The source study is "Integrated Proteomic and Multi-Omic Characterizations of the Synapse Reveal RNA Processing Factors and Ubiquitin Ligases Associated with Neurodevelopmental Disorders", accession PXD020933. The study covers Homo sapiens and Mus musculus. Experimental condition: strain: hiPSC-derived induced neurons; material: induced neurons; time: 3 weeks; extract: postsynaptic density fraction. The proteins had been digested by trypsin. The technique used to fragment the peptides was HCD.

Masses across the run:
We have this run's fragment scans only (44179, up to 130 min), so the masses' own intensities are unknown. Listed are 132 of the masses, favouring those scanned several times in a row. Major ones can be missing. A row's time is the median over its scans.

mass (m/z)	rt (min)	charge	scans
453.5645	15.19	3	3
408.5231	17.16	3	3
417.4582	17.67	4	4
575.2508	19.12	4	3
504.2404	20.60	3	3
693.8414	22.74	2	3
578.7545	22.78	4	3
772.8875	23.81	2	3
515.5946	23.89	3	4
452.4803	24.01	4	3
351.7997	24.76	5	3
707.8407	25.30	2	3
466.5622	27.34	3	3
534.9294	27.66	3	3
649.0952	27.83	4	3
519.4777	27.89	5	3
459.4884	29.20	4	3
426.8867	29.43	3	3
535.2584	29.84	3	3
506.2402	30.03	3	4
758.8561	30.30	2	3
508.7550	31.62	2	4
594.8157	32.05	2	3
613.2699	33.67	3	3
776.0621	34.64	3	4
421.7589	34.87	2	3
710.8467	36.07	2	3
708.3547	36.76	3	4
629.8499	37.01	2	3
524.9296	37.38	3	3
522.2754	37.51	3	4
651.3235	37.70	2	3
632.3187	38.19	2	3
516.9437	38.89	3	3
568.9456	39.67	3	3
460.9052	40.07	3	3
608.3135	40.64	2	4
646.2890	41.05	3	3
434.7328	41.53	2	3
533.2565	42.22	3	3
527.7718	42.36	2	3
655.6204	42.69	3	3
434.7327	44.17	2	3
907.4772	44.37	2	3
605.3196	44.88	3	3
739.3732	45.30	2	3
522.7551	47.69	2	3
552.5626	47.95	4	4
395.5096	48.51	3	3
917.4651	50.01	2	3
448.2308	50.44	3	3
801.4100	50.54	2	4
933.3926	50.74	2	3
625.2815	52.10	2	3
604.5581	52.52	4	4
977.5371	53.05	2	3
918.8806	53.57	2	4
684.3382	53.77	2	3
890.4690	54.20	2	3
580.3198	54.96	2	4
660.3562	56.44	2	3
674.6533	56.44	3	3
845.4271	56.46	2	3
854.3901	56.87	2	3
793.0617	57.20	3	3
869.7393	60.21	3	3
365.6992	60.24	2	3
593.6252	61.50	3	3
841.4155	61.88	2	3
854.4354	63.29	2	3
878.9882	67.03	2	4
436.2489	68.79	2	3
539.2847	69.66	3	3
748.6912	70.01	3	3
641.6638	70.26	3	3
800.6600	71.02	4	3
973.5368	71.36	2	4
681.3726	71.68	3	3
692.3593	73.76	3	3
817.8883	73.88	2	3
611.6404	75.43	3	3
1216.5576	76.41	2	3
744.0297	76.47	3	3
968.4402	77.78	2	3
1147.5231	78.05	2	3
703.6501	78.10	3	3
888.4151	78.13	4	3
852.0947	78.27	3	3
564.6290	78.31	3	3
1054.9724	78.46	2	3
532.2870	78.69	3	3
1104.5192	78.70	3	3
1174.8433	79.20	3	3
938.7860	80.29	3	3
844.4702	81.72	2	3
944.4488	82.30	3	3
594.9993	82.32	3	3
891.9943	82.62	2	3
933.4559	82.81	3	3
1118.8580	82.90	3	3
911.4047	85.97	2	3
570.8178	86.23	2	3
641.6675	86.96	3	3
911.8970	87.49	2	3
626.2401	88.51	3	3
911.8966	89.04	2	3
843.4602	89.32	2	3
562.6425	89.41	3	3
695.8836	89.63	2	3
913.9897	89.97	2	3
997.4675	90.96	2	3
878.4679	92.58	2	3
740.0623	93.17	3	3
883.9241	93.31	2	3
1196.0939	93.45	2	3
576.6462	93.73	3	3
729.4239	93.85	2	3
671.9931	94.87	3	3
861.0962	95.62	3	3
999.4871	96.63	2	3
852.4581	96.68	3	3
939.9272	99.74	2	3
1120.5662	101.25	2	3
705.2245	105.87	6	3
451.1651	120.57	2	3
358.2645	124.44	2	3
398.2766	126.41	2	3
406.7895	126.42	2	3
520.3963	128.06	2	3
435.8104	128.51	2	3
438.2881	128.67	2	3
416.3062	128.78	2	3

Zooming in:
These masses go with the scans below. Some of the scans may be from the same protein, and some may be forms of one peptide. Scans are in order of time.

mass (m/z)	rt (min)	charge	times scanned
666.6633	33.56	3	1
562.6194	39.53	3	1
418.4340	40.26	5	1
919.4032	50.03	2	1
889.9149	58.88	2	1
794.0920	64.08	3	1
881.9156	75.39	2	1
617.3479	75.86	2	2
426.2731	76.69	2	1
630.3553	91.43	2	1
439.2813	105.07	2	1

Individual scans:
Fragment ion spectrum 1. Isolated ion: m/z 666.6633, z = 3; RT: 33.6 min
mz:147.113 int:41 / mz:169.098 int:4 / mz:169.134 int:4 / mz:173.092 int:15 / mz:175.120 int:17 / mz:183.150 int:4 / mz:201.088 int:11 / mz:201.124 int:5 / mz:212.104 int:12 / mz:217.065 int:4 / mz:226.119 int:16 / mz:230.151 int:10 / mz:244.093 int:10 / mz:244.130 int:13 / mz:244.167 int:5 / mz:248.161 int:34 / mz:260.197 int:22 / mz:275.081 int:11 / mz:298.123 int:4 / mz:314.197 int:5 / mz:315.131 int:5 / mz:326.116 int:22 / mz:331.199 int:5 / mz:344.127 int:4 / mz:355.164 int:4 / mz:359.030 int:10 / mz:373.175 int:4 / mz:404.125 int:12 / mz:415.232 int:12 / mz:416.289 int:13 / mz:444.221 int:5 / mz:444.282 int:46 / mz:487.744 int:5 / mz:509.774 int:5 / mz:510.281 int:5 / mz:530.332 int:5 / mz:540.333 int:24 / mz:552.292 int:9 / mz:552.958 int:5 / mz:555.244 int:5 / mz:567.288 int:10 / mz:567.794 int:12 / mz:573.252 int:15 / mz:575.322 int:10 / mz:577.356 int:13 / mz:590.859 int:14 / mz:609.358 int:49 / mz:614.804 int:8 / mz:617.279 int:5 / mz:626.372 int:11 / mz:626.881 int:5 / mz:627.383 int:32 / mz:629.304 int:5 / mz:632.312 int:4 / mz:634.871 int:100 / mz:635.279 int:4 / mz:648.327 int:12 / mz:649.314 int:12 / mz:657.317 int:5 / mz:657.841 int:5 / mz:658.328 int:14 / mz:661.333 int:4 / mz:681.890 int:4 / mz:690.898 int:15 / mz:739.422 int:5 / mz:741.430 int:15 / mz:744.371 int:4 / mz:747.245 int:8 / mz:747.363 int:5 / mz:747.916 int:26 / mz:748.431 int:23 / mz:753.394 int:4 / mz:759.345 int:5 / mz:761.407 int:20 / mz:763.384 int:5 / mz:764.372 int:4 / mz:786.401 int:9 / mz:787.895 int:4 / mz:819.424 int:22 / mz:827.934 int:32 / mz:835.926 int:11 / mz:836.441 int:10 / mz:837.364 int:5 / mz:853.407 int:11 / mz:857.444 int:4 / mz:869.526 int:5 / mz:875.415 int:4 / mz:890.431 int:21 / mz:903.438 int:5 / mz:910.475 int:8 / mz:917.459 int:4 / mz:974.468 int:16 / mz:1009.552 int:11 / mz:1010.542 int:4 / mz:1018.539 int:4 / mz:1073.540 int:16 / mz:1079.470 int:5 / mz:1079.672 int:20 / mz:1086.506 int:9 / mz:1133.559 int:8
Peaks accounted for: 147.113 y1 +K | 530.332 y5 | 627.383 y6 +P | 314.197 y6^2 | 741.430 y7 +N | 869.526 y8 +K | 1079.672 y10 +PI | 540.333 y10^2 | 590.859 y11^2 +T | 626.372 y12^2 +A | 690.898 y13^2 +E | 747.916 y14^2 +N | 827.934 y15^2 +C[Carbamidomethyl] | 552.292 y15^3 | 344.127 b3 +C[Pyro-carbamidomethyl]TV | 747.245 b6 +C[Carbamidomethyl]NE | 681.890 y13-H2O^2 | 819.424 y15-NH3^2 | 326.116 b3-H2O | 217.065 a2 | 315.131 internal-NEA | 404.125 internal-C[Carbamidomethyl]NE
Leading candidate: C[Pyro-carbamidomethyl]TVC[Carbamidomethyl]NEATPIKNPPTGKK
Match confidence: 70%

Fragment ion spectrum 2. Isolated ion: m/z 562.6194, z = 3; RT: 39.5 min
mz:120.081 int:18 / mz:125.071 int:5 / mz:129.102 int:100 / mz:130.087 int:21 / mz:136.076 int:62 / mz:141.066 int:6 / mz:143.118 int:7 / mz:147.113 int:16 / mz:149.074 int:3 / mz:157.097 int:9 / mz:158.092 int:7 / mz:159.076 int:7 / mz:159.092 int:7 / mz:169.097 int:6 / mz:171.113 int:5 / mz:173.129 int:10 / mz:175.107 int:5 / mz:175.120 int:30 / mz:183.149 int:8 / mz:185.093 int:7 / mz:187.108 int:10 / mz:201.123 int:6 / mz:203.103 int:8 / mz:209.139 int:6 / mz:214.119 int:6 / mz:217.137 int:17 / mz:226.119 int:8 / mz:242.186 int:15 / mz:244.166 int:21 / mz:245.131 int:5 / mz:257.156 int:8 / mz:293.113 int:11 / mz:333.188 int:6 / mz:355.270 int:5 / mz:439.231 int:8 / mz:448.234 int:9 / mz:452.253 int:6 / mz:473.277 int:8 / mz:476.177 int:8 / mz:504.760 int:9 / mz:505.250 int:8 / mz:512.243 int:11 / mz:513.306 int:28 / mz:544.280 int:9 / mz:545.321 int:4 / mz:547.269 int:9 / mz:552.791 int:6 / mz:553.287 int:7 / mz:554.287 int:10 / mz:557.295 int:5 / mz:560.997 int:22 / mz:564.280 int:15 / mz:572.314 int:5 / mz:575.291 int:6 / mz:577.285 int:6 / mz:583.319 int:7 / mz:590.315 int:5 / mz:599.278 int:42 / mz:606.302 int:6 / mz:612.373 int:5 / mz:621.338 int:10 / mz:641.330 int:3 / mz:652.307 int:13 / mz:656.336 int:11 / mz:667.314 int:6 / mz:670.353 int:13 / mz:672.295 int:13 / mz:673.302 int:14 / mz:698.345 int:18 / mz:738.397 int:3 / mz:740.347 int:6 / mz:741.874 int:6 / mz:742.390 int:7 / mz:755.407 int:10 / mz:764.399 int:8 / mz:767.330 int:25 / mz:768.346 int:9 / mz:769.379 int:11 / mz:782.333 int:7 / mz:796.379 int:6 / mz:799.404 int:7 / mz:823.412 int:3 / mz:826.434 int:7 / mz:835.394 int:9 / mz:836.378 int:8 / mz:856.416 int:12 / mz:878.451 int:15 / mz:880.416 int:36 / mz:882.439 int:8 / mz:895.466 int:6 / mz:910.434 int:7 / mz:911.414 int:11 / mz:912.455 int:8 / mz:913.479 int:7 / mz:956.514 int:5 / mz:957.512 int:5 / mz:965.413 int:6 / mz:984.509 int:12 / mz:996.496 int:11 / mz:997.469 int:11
Peaks accounted for: 175.120 y1 +R | 667.314 y5 | 782.333 y6 +D | 910.434 y7 +K | 997.469 y8 +S | 741.874 y13^2 | 203.103 b2 +TT | 452.253 b9^2 | 583.319 b11^2 +DF | 698.345 b13^2 +TE | 158.092 y1-NH3 | 547.269 y9-NH3^2 | 185.093 b2-H2O | 557.295 b6-H2O | 175.107 a2 | 120.081 immonium F
Leading candidate: TTTTAVISKDFTEDR picked at isotope +1
Match confidence: 80%

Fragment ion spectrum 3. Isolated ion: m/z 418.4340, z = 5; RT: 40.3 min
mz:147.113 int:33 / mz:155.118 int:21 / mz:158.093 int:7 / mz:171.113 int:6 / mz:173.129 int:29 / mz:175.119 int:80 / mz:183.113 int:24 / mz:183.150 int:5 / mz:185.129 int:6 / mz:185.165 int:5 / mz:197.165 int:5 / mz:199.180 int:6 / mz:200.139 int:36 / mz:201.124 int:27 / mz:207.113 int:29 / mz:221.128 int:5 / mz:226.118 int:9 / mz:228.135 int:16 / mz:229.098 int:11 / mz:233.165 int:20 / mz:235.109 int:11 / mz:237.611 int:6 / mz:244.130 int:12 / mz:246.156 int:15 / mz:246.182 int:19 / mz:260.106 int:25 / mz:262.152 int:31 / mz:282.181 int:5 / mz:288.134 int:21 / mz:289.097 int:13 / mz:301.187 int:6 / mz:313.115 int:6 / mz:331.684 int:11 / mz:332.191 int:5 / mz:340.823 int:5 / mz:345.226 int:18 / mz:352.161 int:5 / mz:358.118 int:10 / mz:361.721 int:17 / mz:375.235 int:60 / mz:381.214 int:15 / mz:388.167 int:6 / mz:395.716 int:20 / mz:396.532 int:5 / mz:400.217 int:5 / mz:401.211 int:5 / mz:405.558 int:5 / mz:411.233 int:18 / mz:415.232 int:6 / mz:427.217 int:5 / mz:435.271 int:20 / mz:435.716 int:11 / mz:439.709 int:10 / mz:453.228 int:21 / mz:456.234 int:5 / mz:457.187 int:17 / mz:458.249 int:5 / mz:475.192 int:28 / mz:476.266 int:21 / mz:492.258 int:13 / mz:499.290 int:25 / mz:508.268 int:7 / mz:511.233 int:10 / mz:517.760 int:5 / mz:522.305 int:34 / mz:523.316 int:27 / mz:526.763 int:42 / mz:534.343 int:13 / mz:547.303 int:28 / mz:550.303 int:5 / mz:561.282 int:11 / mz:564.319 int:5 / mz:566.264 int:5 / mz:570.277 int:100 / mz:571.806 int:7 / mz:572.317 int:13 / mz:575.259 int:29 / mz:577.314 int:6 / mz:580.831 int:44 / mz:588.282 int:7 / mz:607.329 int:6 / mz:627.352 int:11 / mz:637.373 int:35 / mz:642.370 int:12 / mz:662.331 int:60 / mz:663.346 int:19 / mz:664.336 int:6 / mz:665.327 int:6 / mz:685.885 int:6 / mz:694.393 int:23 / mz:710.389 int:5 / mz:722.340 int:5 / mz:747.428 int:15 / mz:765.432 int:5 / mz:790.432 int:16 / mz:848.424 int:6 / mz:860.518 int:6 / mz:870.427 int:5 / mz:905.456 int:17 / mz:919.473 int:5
Peaks accounted for: 147.113 y1 +K | 246.182 y2 +V | 173.129 y3^2 +V | 747.428 y6 +HQH | 860.518 y7 +L | 523.316 y9^2 +GK | 580.831 y10^2 +D | 637.373 y11^2 +L | 694.393 y12^2 +N | 260.106 b2 +VC[Carbamidomethyl] | 388.167 b3 +Q | 588.282 b5 +SL | 572.317 y10-NH3^2 | 685.885 y12-NH3^2 | 457.187 b4-H2O
Leading candidate: VC[Carbamidomethyl]QSLINLDGKLHQHVVK
Match confidence: 99%

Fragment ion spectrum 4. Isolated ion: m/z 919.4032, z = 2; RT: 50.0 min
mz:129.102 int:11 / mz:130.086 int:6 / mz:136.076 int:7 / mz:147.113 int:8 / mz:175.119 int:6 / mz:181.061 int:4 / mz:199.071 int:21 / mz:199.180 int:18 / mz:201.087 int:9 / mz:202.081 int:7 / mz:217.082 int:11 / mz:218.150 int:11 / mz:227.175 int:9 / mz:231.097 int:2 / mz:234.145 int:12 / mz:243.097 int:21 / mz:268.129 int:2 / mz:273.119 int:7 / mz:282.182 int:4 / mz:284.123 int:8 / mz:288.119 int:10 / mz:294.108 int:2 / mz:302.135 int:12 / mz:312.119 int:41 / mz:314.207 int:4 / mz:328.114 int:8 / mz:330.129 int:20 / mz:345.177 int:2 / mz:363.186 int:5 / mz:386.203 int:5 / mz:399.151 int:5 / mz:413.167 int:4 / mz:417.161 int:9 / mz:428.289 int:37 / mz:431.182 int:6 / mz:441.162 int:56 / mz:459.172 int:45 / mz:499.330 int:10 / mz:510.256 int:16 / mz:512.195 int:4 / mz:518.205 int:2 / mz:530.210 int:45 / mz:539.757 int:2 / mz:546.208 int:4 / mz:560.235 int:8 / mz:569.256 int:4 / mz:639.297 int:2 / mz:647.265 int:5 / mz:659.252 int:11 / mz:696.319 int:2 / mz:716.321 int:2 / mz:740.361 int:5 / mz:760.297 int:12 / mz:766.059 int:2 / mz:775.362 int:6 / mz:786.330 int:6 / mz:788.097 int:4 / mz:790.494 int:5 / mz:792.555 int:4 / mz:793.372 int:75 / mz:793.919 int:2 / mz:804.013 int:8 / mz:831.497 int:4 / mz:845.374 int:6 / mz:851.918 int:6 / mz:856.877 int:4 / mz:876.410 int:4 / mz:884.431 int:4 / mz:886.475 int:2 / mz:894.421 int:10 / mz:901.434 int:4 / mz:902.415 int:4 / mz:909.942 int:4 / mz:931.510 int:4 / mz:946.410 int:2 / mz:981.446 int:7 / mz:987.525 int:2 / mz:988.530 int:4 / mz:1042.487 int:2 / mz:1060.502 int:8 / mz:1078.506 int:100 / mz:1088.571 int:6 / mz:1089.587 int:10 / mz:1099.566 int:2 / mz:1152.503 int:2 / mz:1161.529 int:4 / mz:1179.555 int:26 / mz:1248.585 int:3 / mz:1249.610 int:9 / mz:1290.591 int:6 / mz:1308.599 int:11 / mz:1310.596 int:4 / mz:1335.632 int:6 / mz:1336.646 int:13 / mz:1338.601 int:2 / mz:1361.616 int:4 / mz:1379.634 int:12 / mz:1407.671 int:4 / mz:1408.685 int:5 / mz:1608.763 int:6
Peaks accounted for: 147.113 y1 +K | 234.145 y2 +S | 363.186 y3 +E | 510.256 y4 +F | 639.297 y5 +E | 696.319 y6 +G | 793.372 y7 +P | 894.421 y8 +T | 981.446 y9 +S | 1078.506 y10 +P | 539.757 y10^2 | 1179.555 y11 +T | 1308.599 y12 +E | 1379.634 y13 +A | 243.097 b2 +[Acetyl]-AE | 330.129 b3 +S | 459.172 b4 +E | 530.210 b5 +A | 659.252 b6 +E | 760.297 b7 +T | 129.102 y1-H2O | 130.086 y1-NH3 | 345.177 y3-H2O | 775.362 y7-H2O | 876.410 y8-H2O | 1060.502 y10-H2O | 1290.591 y12-H2O | 1361.616 y13-H2O | 312.119 b3-H2O | 441.162 b4-H2O | 512.195 b5-H2O | 302.135 a3 | 199.071 internal-ES-H2O | 201.087 internal-EA | 217.082 internal-ES | 231.097 internal-ET | 284.123 internal-PGE | 288.119 internal-SEA | 417.161 internal-ESEA | 560.235 internal-PGEFE | 569.256 internal-PSTPGE | 647.265 internal-PGEFES
Leading candidate: [Acetyl]-AESEAETPSTPGEFESK
Match confidence: 99%

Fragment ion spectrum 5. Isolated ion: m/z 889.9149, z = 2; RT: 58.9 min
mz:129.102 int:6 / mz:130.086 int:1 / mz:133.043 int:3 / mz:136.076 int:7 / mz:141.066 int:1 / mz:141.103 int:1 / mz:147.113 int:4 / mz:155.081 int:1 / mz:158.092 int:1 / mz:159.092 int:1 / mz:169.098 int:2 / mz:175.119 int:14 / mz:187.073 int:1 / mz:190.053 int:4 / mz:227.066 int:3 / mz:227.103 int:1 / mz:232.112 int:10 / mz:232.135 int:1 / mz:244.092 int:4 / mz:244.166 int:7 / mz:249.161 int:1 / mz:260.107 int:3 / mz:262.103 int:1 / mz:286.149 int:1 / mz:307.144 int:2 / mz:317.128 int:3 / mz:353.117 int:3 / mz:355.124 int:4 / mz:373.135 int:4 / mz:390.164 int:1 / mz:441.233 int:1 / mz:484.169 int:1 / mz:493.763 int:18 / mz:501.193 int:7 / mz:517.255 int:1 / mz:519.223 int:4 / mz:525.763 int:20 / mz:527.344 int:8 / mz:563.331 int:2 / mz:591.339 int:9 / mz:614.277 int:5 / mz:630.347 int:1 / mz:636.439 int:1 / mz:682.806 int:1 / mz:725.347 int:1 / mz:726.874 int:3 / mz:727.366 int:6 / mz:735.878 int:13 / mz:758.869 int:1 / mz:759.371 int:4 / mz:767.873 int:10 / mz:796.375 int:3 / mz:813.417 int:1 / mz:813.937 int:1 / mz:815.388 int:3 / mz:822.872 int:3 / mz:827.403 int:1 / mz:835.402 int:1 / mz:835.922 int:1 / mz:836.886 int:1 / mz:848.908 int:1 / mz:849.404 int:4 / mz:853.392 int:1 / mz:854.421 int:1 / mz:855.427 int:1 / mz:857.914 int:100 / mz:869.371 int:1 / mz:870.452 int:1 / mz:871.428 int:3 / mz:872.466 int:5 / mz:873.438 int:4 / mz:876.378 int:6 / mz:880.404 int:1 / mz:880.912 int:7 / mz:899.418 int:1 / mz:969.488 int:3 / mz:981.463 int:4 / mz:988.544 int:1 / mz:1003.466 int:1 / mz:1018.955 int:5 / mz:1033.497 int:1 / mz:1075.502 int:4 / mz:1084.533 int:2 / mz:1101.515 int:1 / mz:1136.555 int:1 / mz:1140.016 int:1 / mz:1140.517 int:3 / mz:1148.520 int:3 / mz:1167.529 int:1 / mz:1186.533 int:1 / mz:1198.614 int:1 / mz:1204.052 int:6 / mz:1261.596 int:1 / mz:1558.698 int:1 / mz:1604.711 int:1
Peaks accounted for: 175.119 y1 +R | 591.339 y4 +LM[Oxidation]R | 525.763 y8^2 | 767.873 y12^2 | 373.135 b3 +[Acetyl]-SDQ | 501.193 b4 +Q | 614.277 b5 +L | 1604.711 b13 | 158.092 y1-NH3 | 527.344 y4-CH4SO | 1033.497 y8-NH3 | 493.763 y8-CH4SO^2 | 517.255 y8-NH3^2 | 1148.520 y9-NH3 | 1261.596 y10-NH3 | 735.878 y12-CH4SO^2 | 758.869 y12-H2O^2 | 759.371 y12-NH3^2 | 227.066 b2-H2O | 355.124 b3-H2O | 484.169 b4-NH3 | 857.914 precursor-CH4SO^2 | 880.912 precursor-H2O^2 | 133.043 immonium C(cam)
Leading candidate: [Acetyl]-SDQQLDC[Carbamidomethyl]ALDLM[Oxidation]RR
Match confidence: 99%

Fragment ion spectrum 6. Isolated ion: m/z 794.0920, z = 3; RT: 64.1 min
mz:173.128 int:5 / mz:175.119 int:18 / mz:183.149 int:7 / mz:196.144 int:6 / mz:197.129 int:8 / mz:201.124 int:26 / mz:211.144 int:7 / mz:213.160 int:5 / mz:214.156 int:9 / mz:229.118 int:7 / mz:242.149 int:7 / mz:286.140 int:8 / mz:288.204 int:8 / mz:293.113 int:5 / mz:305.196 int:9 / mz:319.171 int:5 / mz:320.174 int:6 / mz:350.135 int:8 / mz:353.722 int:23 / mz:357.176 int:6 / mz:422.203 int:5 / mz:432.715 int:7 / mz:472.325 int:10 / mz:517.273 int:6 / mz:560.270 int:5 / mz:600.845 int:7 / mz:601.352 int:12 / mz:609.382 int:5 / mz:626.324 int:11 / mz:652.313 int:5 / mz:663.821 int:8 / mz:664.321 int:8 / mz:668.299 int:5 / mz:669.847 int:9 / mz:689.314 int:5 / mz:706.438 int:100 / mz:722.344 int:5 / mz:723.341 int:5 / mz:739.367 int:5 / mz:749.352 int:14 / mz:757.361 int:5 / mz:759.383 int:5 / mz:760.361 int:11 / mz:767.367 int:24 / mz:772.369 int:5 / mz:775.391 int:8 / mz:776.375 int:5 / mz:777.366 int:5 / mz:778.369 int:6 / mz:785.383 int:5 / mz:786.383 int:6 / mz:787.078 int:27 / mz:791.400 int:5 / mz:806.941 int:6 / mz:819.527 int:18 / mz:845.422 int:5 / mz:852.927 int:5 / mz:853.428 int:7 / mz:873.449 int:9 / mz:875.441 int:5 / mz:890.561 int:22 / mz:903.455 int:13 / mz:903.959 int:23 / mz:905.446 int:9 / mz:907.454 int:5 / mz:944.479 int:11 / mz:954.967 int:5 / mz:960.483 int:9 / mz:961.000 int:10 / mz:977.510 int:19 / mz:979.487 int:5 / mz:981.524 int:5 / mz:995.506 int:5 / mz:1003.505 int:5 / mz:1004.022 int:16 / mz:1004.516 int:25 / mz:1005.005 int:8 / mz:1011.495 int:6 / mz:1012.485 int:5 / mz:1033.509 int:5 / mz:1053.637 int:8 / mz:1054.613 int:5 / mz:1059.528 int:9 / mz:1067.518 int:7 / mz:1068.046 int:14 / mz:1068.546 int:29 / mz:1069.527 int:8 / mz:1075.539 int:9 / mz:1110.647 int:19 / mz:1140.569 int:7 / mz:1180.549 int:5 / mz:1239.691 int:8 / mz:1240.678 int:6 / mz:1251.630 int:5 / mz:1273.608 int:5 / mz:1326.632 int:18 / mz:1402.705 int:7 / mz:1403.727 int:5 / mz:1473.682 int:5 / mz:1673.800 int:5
Peaks accounted for: 175.119 y1 +R | 472.325 y4 +LLA | 767.367 b6 | 432.715 b7^2 +P | 954.967 b16^2 | 1011.495 b17^2 +L | 1068.046 b18^2 +L | 749.352 b6-H2O | 1059.528 b18-NH3^2 | 197.129 a2 | 739.367 a6 | 1068.546 b18^2 isotope
Leading candidate: [Gln->pyro-Glu]-QLQEERPELSESELTRLLAR
Match confidence: 90%

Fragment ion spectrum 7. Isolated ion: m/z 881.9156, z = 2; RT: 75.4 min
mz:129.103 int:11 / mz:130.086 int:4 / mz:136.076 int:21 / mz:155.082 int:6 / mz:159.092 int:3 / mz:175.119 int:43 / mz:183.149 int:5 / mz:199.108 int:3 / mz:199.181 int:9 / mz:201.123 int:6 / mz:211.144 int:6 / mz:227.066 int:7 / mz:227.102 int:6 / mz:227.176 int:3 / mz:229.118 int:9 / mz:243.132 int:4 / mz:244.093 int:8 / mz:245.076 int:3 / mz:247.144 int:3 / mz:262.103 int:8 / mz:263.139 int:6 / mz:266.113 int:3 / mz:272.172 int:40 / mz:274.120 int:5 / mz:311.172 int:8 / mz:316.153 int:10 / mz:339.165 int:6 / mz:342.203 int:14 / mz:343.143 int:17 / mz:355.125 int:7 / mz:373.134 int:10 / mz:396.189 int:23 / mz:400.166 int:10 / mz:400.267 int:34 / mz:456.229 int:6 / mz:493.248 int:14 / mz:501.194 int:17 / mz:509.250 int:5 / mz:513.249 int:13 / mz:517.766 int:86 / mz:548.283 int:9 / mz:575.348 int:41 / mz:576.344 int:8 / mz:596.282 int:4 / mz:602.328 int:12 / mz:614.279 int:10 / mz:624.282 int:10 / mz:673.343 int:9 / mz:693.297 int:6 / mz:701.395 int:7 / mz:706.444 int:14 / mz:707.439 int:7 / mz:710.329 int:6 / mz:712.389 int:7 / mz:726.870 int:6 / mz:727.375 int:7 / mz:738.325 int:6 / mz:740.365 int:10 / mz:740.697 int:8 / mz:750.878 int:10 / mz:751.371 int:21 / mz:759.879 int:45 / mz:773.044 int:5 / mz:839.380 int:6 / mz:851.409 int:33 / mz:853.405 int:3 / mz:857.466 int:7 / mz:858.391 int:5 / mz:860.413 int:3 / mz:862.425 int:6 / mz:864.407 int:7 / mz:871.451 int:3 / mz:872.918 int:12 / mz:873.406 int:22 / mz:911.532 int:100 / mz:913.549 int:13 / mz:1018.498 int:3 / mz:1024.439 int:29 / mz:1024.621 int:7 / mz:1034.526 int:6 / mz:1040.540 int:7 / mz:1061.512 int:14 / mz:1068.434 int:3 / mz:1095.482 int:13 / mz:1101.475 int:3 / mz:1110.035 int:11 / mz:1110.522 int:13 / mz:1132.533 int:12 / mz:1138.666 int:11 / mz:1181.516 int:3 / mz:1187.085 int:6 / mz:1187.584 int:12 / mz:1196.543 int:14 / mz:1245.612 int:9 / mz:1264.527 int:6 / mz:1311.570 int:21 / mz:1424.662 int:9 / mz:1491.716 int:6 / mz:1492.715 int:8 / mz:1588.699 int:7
Compared with scan 5, this peptide measures about 16.00 Da lighter. The peaks in common include scan 5's b3, b4, b5 and y1. Shifted by that mass, divided by the ion's charge: that scan's b13 to 1588.699, y4 to 575.348, y8^2 to 517.766, y12^2 to 759.879.
Peaks accounted for: 175.119 y1 +R | 575.348 y4 +LMR | 1034.526 y8 | 517.766 y8^2 | 759.879 y12^2 | 245.076 b2 +[Acetyl]-SD | 373.134 b3 +Q | 501.194 b4 +Q | 614.279 b5 +L | 1588.699 b13 | 673.343 y5-NH3 | 857.466 y7-NH3 | 509.250 y8-NH3^2 | 1132.533 y9-NH3 | 1245.612 y10-NH3 | 750.878 y12-H2O^2 | 751.371 y12-NH3^2 | 227.066 b2-H2O | 355.125 b3-H2O | 872.918 precursor-H2O^2 | 873.406 precursor-NH3^2 | 342.203 internal-LDL
Leading candidate: [Acetyl]-SDQQLDC[Carbamidomethyl]ALDLMRR
Match confidence: 99%

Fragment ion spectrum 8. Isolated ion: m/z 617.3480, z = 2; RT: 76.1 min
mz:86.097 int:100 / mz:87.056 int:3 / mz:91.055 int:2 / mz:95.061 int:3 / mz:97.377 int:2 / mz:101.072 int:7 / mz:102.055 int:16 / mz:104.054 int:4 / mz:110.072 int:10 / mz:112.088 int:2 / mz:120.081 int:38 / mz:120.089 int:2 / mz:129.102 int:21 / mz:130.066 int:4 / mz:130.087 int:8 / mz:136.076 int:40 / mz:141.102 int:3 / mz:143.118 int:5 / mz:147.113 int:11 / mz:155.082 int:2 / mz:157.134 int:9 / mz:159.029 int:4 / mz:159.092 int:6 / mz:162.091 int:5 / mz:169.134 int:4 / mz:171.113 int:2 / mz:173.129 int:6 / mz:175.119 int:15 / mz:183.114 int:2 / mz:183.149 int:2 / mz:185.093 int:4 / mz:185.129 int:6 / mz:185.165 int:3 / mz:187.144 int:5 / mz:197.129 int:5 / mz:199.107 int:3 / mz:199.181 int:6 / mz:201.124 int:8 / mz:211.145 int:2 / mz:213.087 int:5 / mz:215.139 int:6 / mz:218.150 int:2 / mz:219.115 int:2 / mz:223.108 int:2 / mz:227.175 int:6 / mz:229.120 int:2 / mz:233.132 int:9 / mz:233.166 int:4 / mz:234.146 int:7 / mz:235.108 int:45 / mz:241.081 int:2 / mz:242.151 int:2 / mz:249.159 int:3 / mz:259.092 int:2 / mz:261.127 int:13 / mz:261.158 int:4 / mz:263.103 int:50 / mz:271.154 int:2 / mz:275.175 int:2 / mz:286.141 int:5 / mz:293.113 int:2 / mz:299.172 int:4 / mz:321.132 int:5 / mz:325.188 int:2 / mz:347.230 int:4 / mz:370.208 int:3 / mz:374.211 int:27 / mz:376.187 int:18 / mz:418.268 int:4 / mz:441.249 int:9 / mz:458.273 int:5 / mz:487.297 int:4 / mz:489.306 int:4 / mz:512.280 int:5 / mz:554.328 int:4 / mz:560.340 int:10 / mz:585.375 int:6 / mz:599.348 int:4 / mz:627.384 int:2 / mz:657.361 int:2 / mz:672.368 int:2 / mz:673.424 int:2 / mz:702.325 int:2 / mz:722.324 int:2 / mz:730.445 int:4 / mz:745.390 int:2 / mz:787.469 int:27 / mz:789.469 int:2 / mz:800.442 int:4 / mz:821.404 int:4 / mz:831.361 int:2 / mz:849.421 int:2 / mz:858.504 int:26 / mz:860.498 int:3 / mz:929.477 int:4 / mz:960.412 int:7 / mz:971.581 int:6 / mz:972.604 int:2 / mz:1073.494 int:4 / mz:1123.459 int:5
Peaks accounted for: 147.113 y1 +K | 234.146 y2 +S | 347.230 y3 +I | 418.268 y4 +A | 489.306 y5 +A | 560.340 y6 +A | 673.424 y7 +I | 730.445 y8 +G | 787.469 y9 +G | 858.504 y10 +A | 971.581 y11 +L | 263.103 b2 +DF | 376.187 b3 +L | 745.390 b8 | 129.102 y1-H2O | 130.087 y1-NH3 | 235.108 a2 | 143.118 internal-GI-CO | 157.134 internal-LA-CO | 171.113 internal-GI | 173.129 internal-IS-CO | 183.114 internal-IS-H2O | 185.129 internal-LA | 201.124 internal-IS | 233.166 internal-FL-CO | 242.151 internal-LAG | 261.158 internal-FL | 299.172 internal-LAGG | 86.097 immonium L/I | 120.081 immonium F
Leading candidate: DFLAGGIAAAISK
Match confidence: 99%

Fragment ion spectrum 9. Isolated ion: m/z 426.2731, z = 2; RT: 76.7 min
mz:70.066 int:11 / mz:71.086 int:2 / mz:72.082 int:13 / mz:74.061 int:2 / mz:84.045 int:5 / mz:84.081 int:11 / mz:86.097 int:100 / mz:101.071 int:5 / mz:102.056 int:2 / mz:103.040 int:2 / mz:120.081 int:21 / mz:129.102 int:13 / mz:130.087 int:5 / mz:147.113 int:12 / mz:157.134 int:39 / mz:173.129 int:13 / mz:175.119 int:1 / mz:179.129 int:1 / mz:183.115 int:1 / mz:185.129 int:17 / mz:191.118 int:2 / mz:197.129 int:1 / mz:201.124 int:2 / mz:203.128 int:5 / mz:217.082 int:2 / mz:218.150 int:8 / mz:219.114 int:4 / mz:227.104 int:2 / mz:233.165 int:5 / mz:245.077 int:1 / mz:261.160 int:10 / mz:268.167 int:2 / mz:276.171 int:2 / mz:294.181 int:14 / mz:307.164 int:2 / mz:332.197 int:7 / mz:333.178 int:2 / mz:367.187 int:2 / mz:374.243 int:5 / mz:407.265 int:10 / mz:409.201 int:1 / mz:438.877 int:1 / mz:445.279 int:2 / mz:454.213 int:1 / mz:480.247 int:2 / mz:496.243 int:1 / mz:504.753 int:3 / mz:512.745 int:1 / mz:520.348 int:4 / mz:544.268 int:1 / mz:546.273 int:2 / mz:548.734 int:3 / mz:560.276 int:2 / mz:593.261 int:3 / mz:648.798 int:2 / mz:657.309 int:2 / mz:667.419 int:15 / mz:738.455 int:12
Peaks accounted for: 147.113 y1 +K | 294.181 y2 +F | 407.265 y3 +L | 520.348 y4 +L | 667.419 y5 +F | 738.455 y6 +A | 185.129 b2 +LA | 332.197 b3 +F | 445.279 b4 +L | 129.102 y1-H2O | 130.087 y1-NH3 | 276.171 y2-H2O | 157.134 a2 | 191.118 internal-AF-CO | 219.114 internal-AF | 233.165 internal-FL-CO | 261.160 internal-FL | 374.243 internal-FLL | 84.081 immonium K-NH3 | 86.097 immonium L/I | 120.081 immonium F
Leading candidate: LAFLLFK
Match confidence: 98%

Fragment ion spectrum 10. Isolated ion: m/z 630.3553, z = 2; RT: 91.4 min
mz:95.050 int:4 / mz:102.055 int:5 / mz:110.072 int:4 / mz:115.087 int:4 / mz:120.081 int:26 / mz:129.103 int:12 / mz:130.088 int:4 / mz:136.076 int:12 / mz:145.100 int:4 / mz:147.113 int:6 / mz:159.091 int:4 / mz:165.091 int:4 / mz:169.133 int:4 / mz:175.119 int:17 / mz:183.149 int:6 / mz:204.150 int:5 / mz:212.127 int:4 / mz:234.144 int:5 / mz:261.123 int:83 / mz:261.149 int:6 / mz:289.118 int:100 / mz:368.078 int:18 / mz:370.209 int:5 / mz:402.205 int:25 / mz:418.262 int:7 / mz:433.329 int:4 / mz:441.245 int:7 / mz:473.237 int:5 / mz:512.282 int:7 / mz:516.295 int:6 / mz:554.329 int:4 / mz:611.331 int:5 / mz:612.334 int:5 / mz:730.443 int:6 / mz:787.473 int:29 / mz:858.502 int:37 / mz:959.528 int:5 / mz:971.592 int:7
Relative to scan 8, this peptide measures about 26.01 Da heavier. Shared peaks include scan 8's y1, y2, y4, y8, y9, y10 and y11. Shifted by that mass: that scan's b2 to 289.118, b3 to 402.205.
Peaks accounted for: 147.113 y1 +K | 234.144 y2 +S | 418.262 y4 +AI | 730.443 y8 | 787.473 y9 +G | 858.502 y10 +A | 971.592 y11 +L | 289.118 b2 +[Delta:H(2)C(2)]-DF | 402.205 b3 +L | 473.237 b4 +A | 129.103 y1-H2O | 130.088 y1-NH3 | 261.123 a2 | 120.081 immonium F
Leading candidate: [Delta:H(2)C(2)]-DFLAGGIAAAISK
Match confidence: 85%

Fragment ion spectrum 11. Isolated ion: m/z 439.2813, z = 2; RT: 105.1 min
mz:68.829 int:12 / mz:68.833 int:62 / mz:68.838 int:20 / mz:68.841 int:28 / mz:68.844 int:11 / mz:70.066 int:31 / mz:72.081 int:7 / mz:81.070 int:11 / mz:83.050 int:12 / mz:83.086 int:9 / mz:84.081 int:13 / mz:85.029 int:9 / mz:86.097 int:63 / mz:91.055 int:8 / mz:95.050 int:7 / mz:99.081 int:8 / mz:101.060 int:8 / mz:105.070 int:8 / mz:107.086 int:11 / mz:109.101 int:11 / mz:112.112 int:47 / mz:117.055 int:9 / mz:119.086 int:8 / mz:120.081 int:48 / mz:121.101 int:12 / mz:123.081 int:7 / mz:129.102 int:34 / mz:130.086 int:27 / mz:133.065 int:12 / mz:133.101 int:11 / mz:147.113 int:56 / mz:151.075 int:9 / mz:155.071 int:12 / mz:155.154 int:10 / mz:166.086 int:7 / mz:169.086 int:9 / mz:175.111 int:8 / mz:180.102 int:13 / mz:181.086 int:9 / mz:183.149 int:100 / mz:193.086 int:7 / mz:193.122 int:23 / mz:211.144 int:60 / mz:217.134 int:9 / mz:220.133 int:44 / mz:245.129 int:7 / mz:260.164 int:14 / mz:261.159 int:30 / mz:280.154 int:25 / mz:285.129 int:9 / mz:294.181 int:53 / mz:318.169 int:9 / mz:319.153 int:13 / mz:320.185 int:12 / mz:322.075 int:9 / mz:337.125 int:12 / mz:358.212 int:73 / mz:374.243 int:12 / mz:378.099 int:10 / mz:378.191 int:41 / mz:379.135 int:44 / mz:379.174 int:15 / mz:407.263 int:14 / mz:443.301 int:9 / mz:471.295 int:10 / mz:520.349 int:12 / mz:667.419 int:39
Peaks accounted for: 147.113 y1 +K | 294.181 y2 +F | 407.263 y3 +L | 520.349 y4 +L | 667.419 y5 +F | 211.144 b2 +[Delta:H(2)C(2)]-LA | 358.212 b3 +F | 471.295 b4 +L | 129.102 y1-H2O | 130.086 y1-NH3 | 112.112 a1 | 183.149 a2 | 443.301 a4 | 261.159 internal-FL | 374.243 internal-FLL | 84.081 immonium K-NH3 | 86.097 immonium L/I | 120.081 immonium F
Leading candidate: [Delta:H(2)C(2)]-LAFLLFK
Match confidence: 45%
Alternatives: [Delta:H(2)C(2)]-IAFLLFK, probability 45%

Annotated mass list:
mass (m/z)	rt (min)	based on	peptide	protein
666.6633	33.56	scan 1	C[Pyro-carbamidomethyl]TVC[Carbamidomethyl]NEATPIKNPPTGKK (uncertain)	PIP4P2, if the peptide is right
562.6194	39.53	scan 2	TTTTAVISKDFTEDR picked at isotope +1 (uncertain)	MVD, if the peptide is right
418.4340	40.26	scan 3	VC[Carbamidomethyl]QSLINLDGKLHQHVVK	PIP4P2
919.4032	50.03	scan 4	[Acetyl]-AESEAETPSTPGEFESK	SULT4A1
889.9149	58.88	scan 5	[Acetyl]-SDQQLDC[Carbamidomethyl]ALDLM[Oxidation]RR	CAPZB
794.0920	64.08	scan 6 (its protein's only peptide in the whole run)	[Gln->pyro-Glu]-QLQEERPELSESELTRLLAR	UBTF (rests on one peptide)
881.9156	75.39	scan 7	[Acetyl]-SDQQLDC[Carbamidomethyl]ALDLMRR	CAPZB
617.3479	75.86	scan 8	DFLAGGIAAAISK	SLC25A6
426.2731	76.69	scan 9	LAFLLFK	MRPL38
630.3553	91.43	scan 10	[Delta:H(2)C(2)]-DFLAGGIAAAISK	SLC25A6
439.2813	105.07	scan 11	[Delta:H(2)C(2)]-LAFLLFK (I or L uncertain)	MRPL38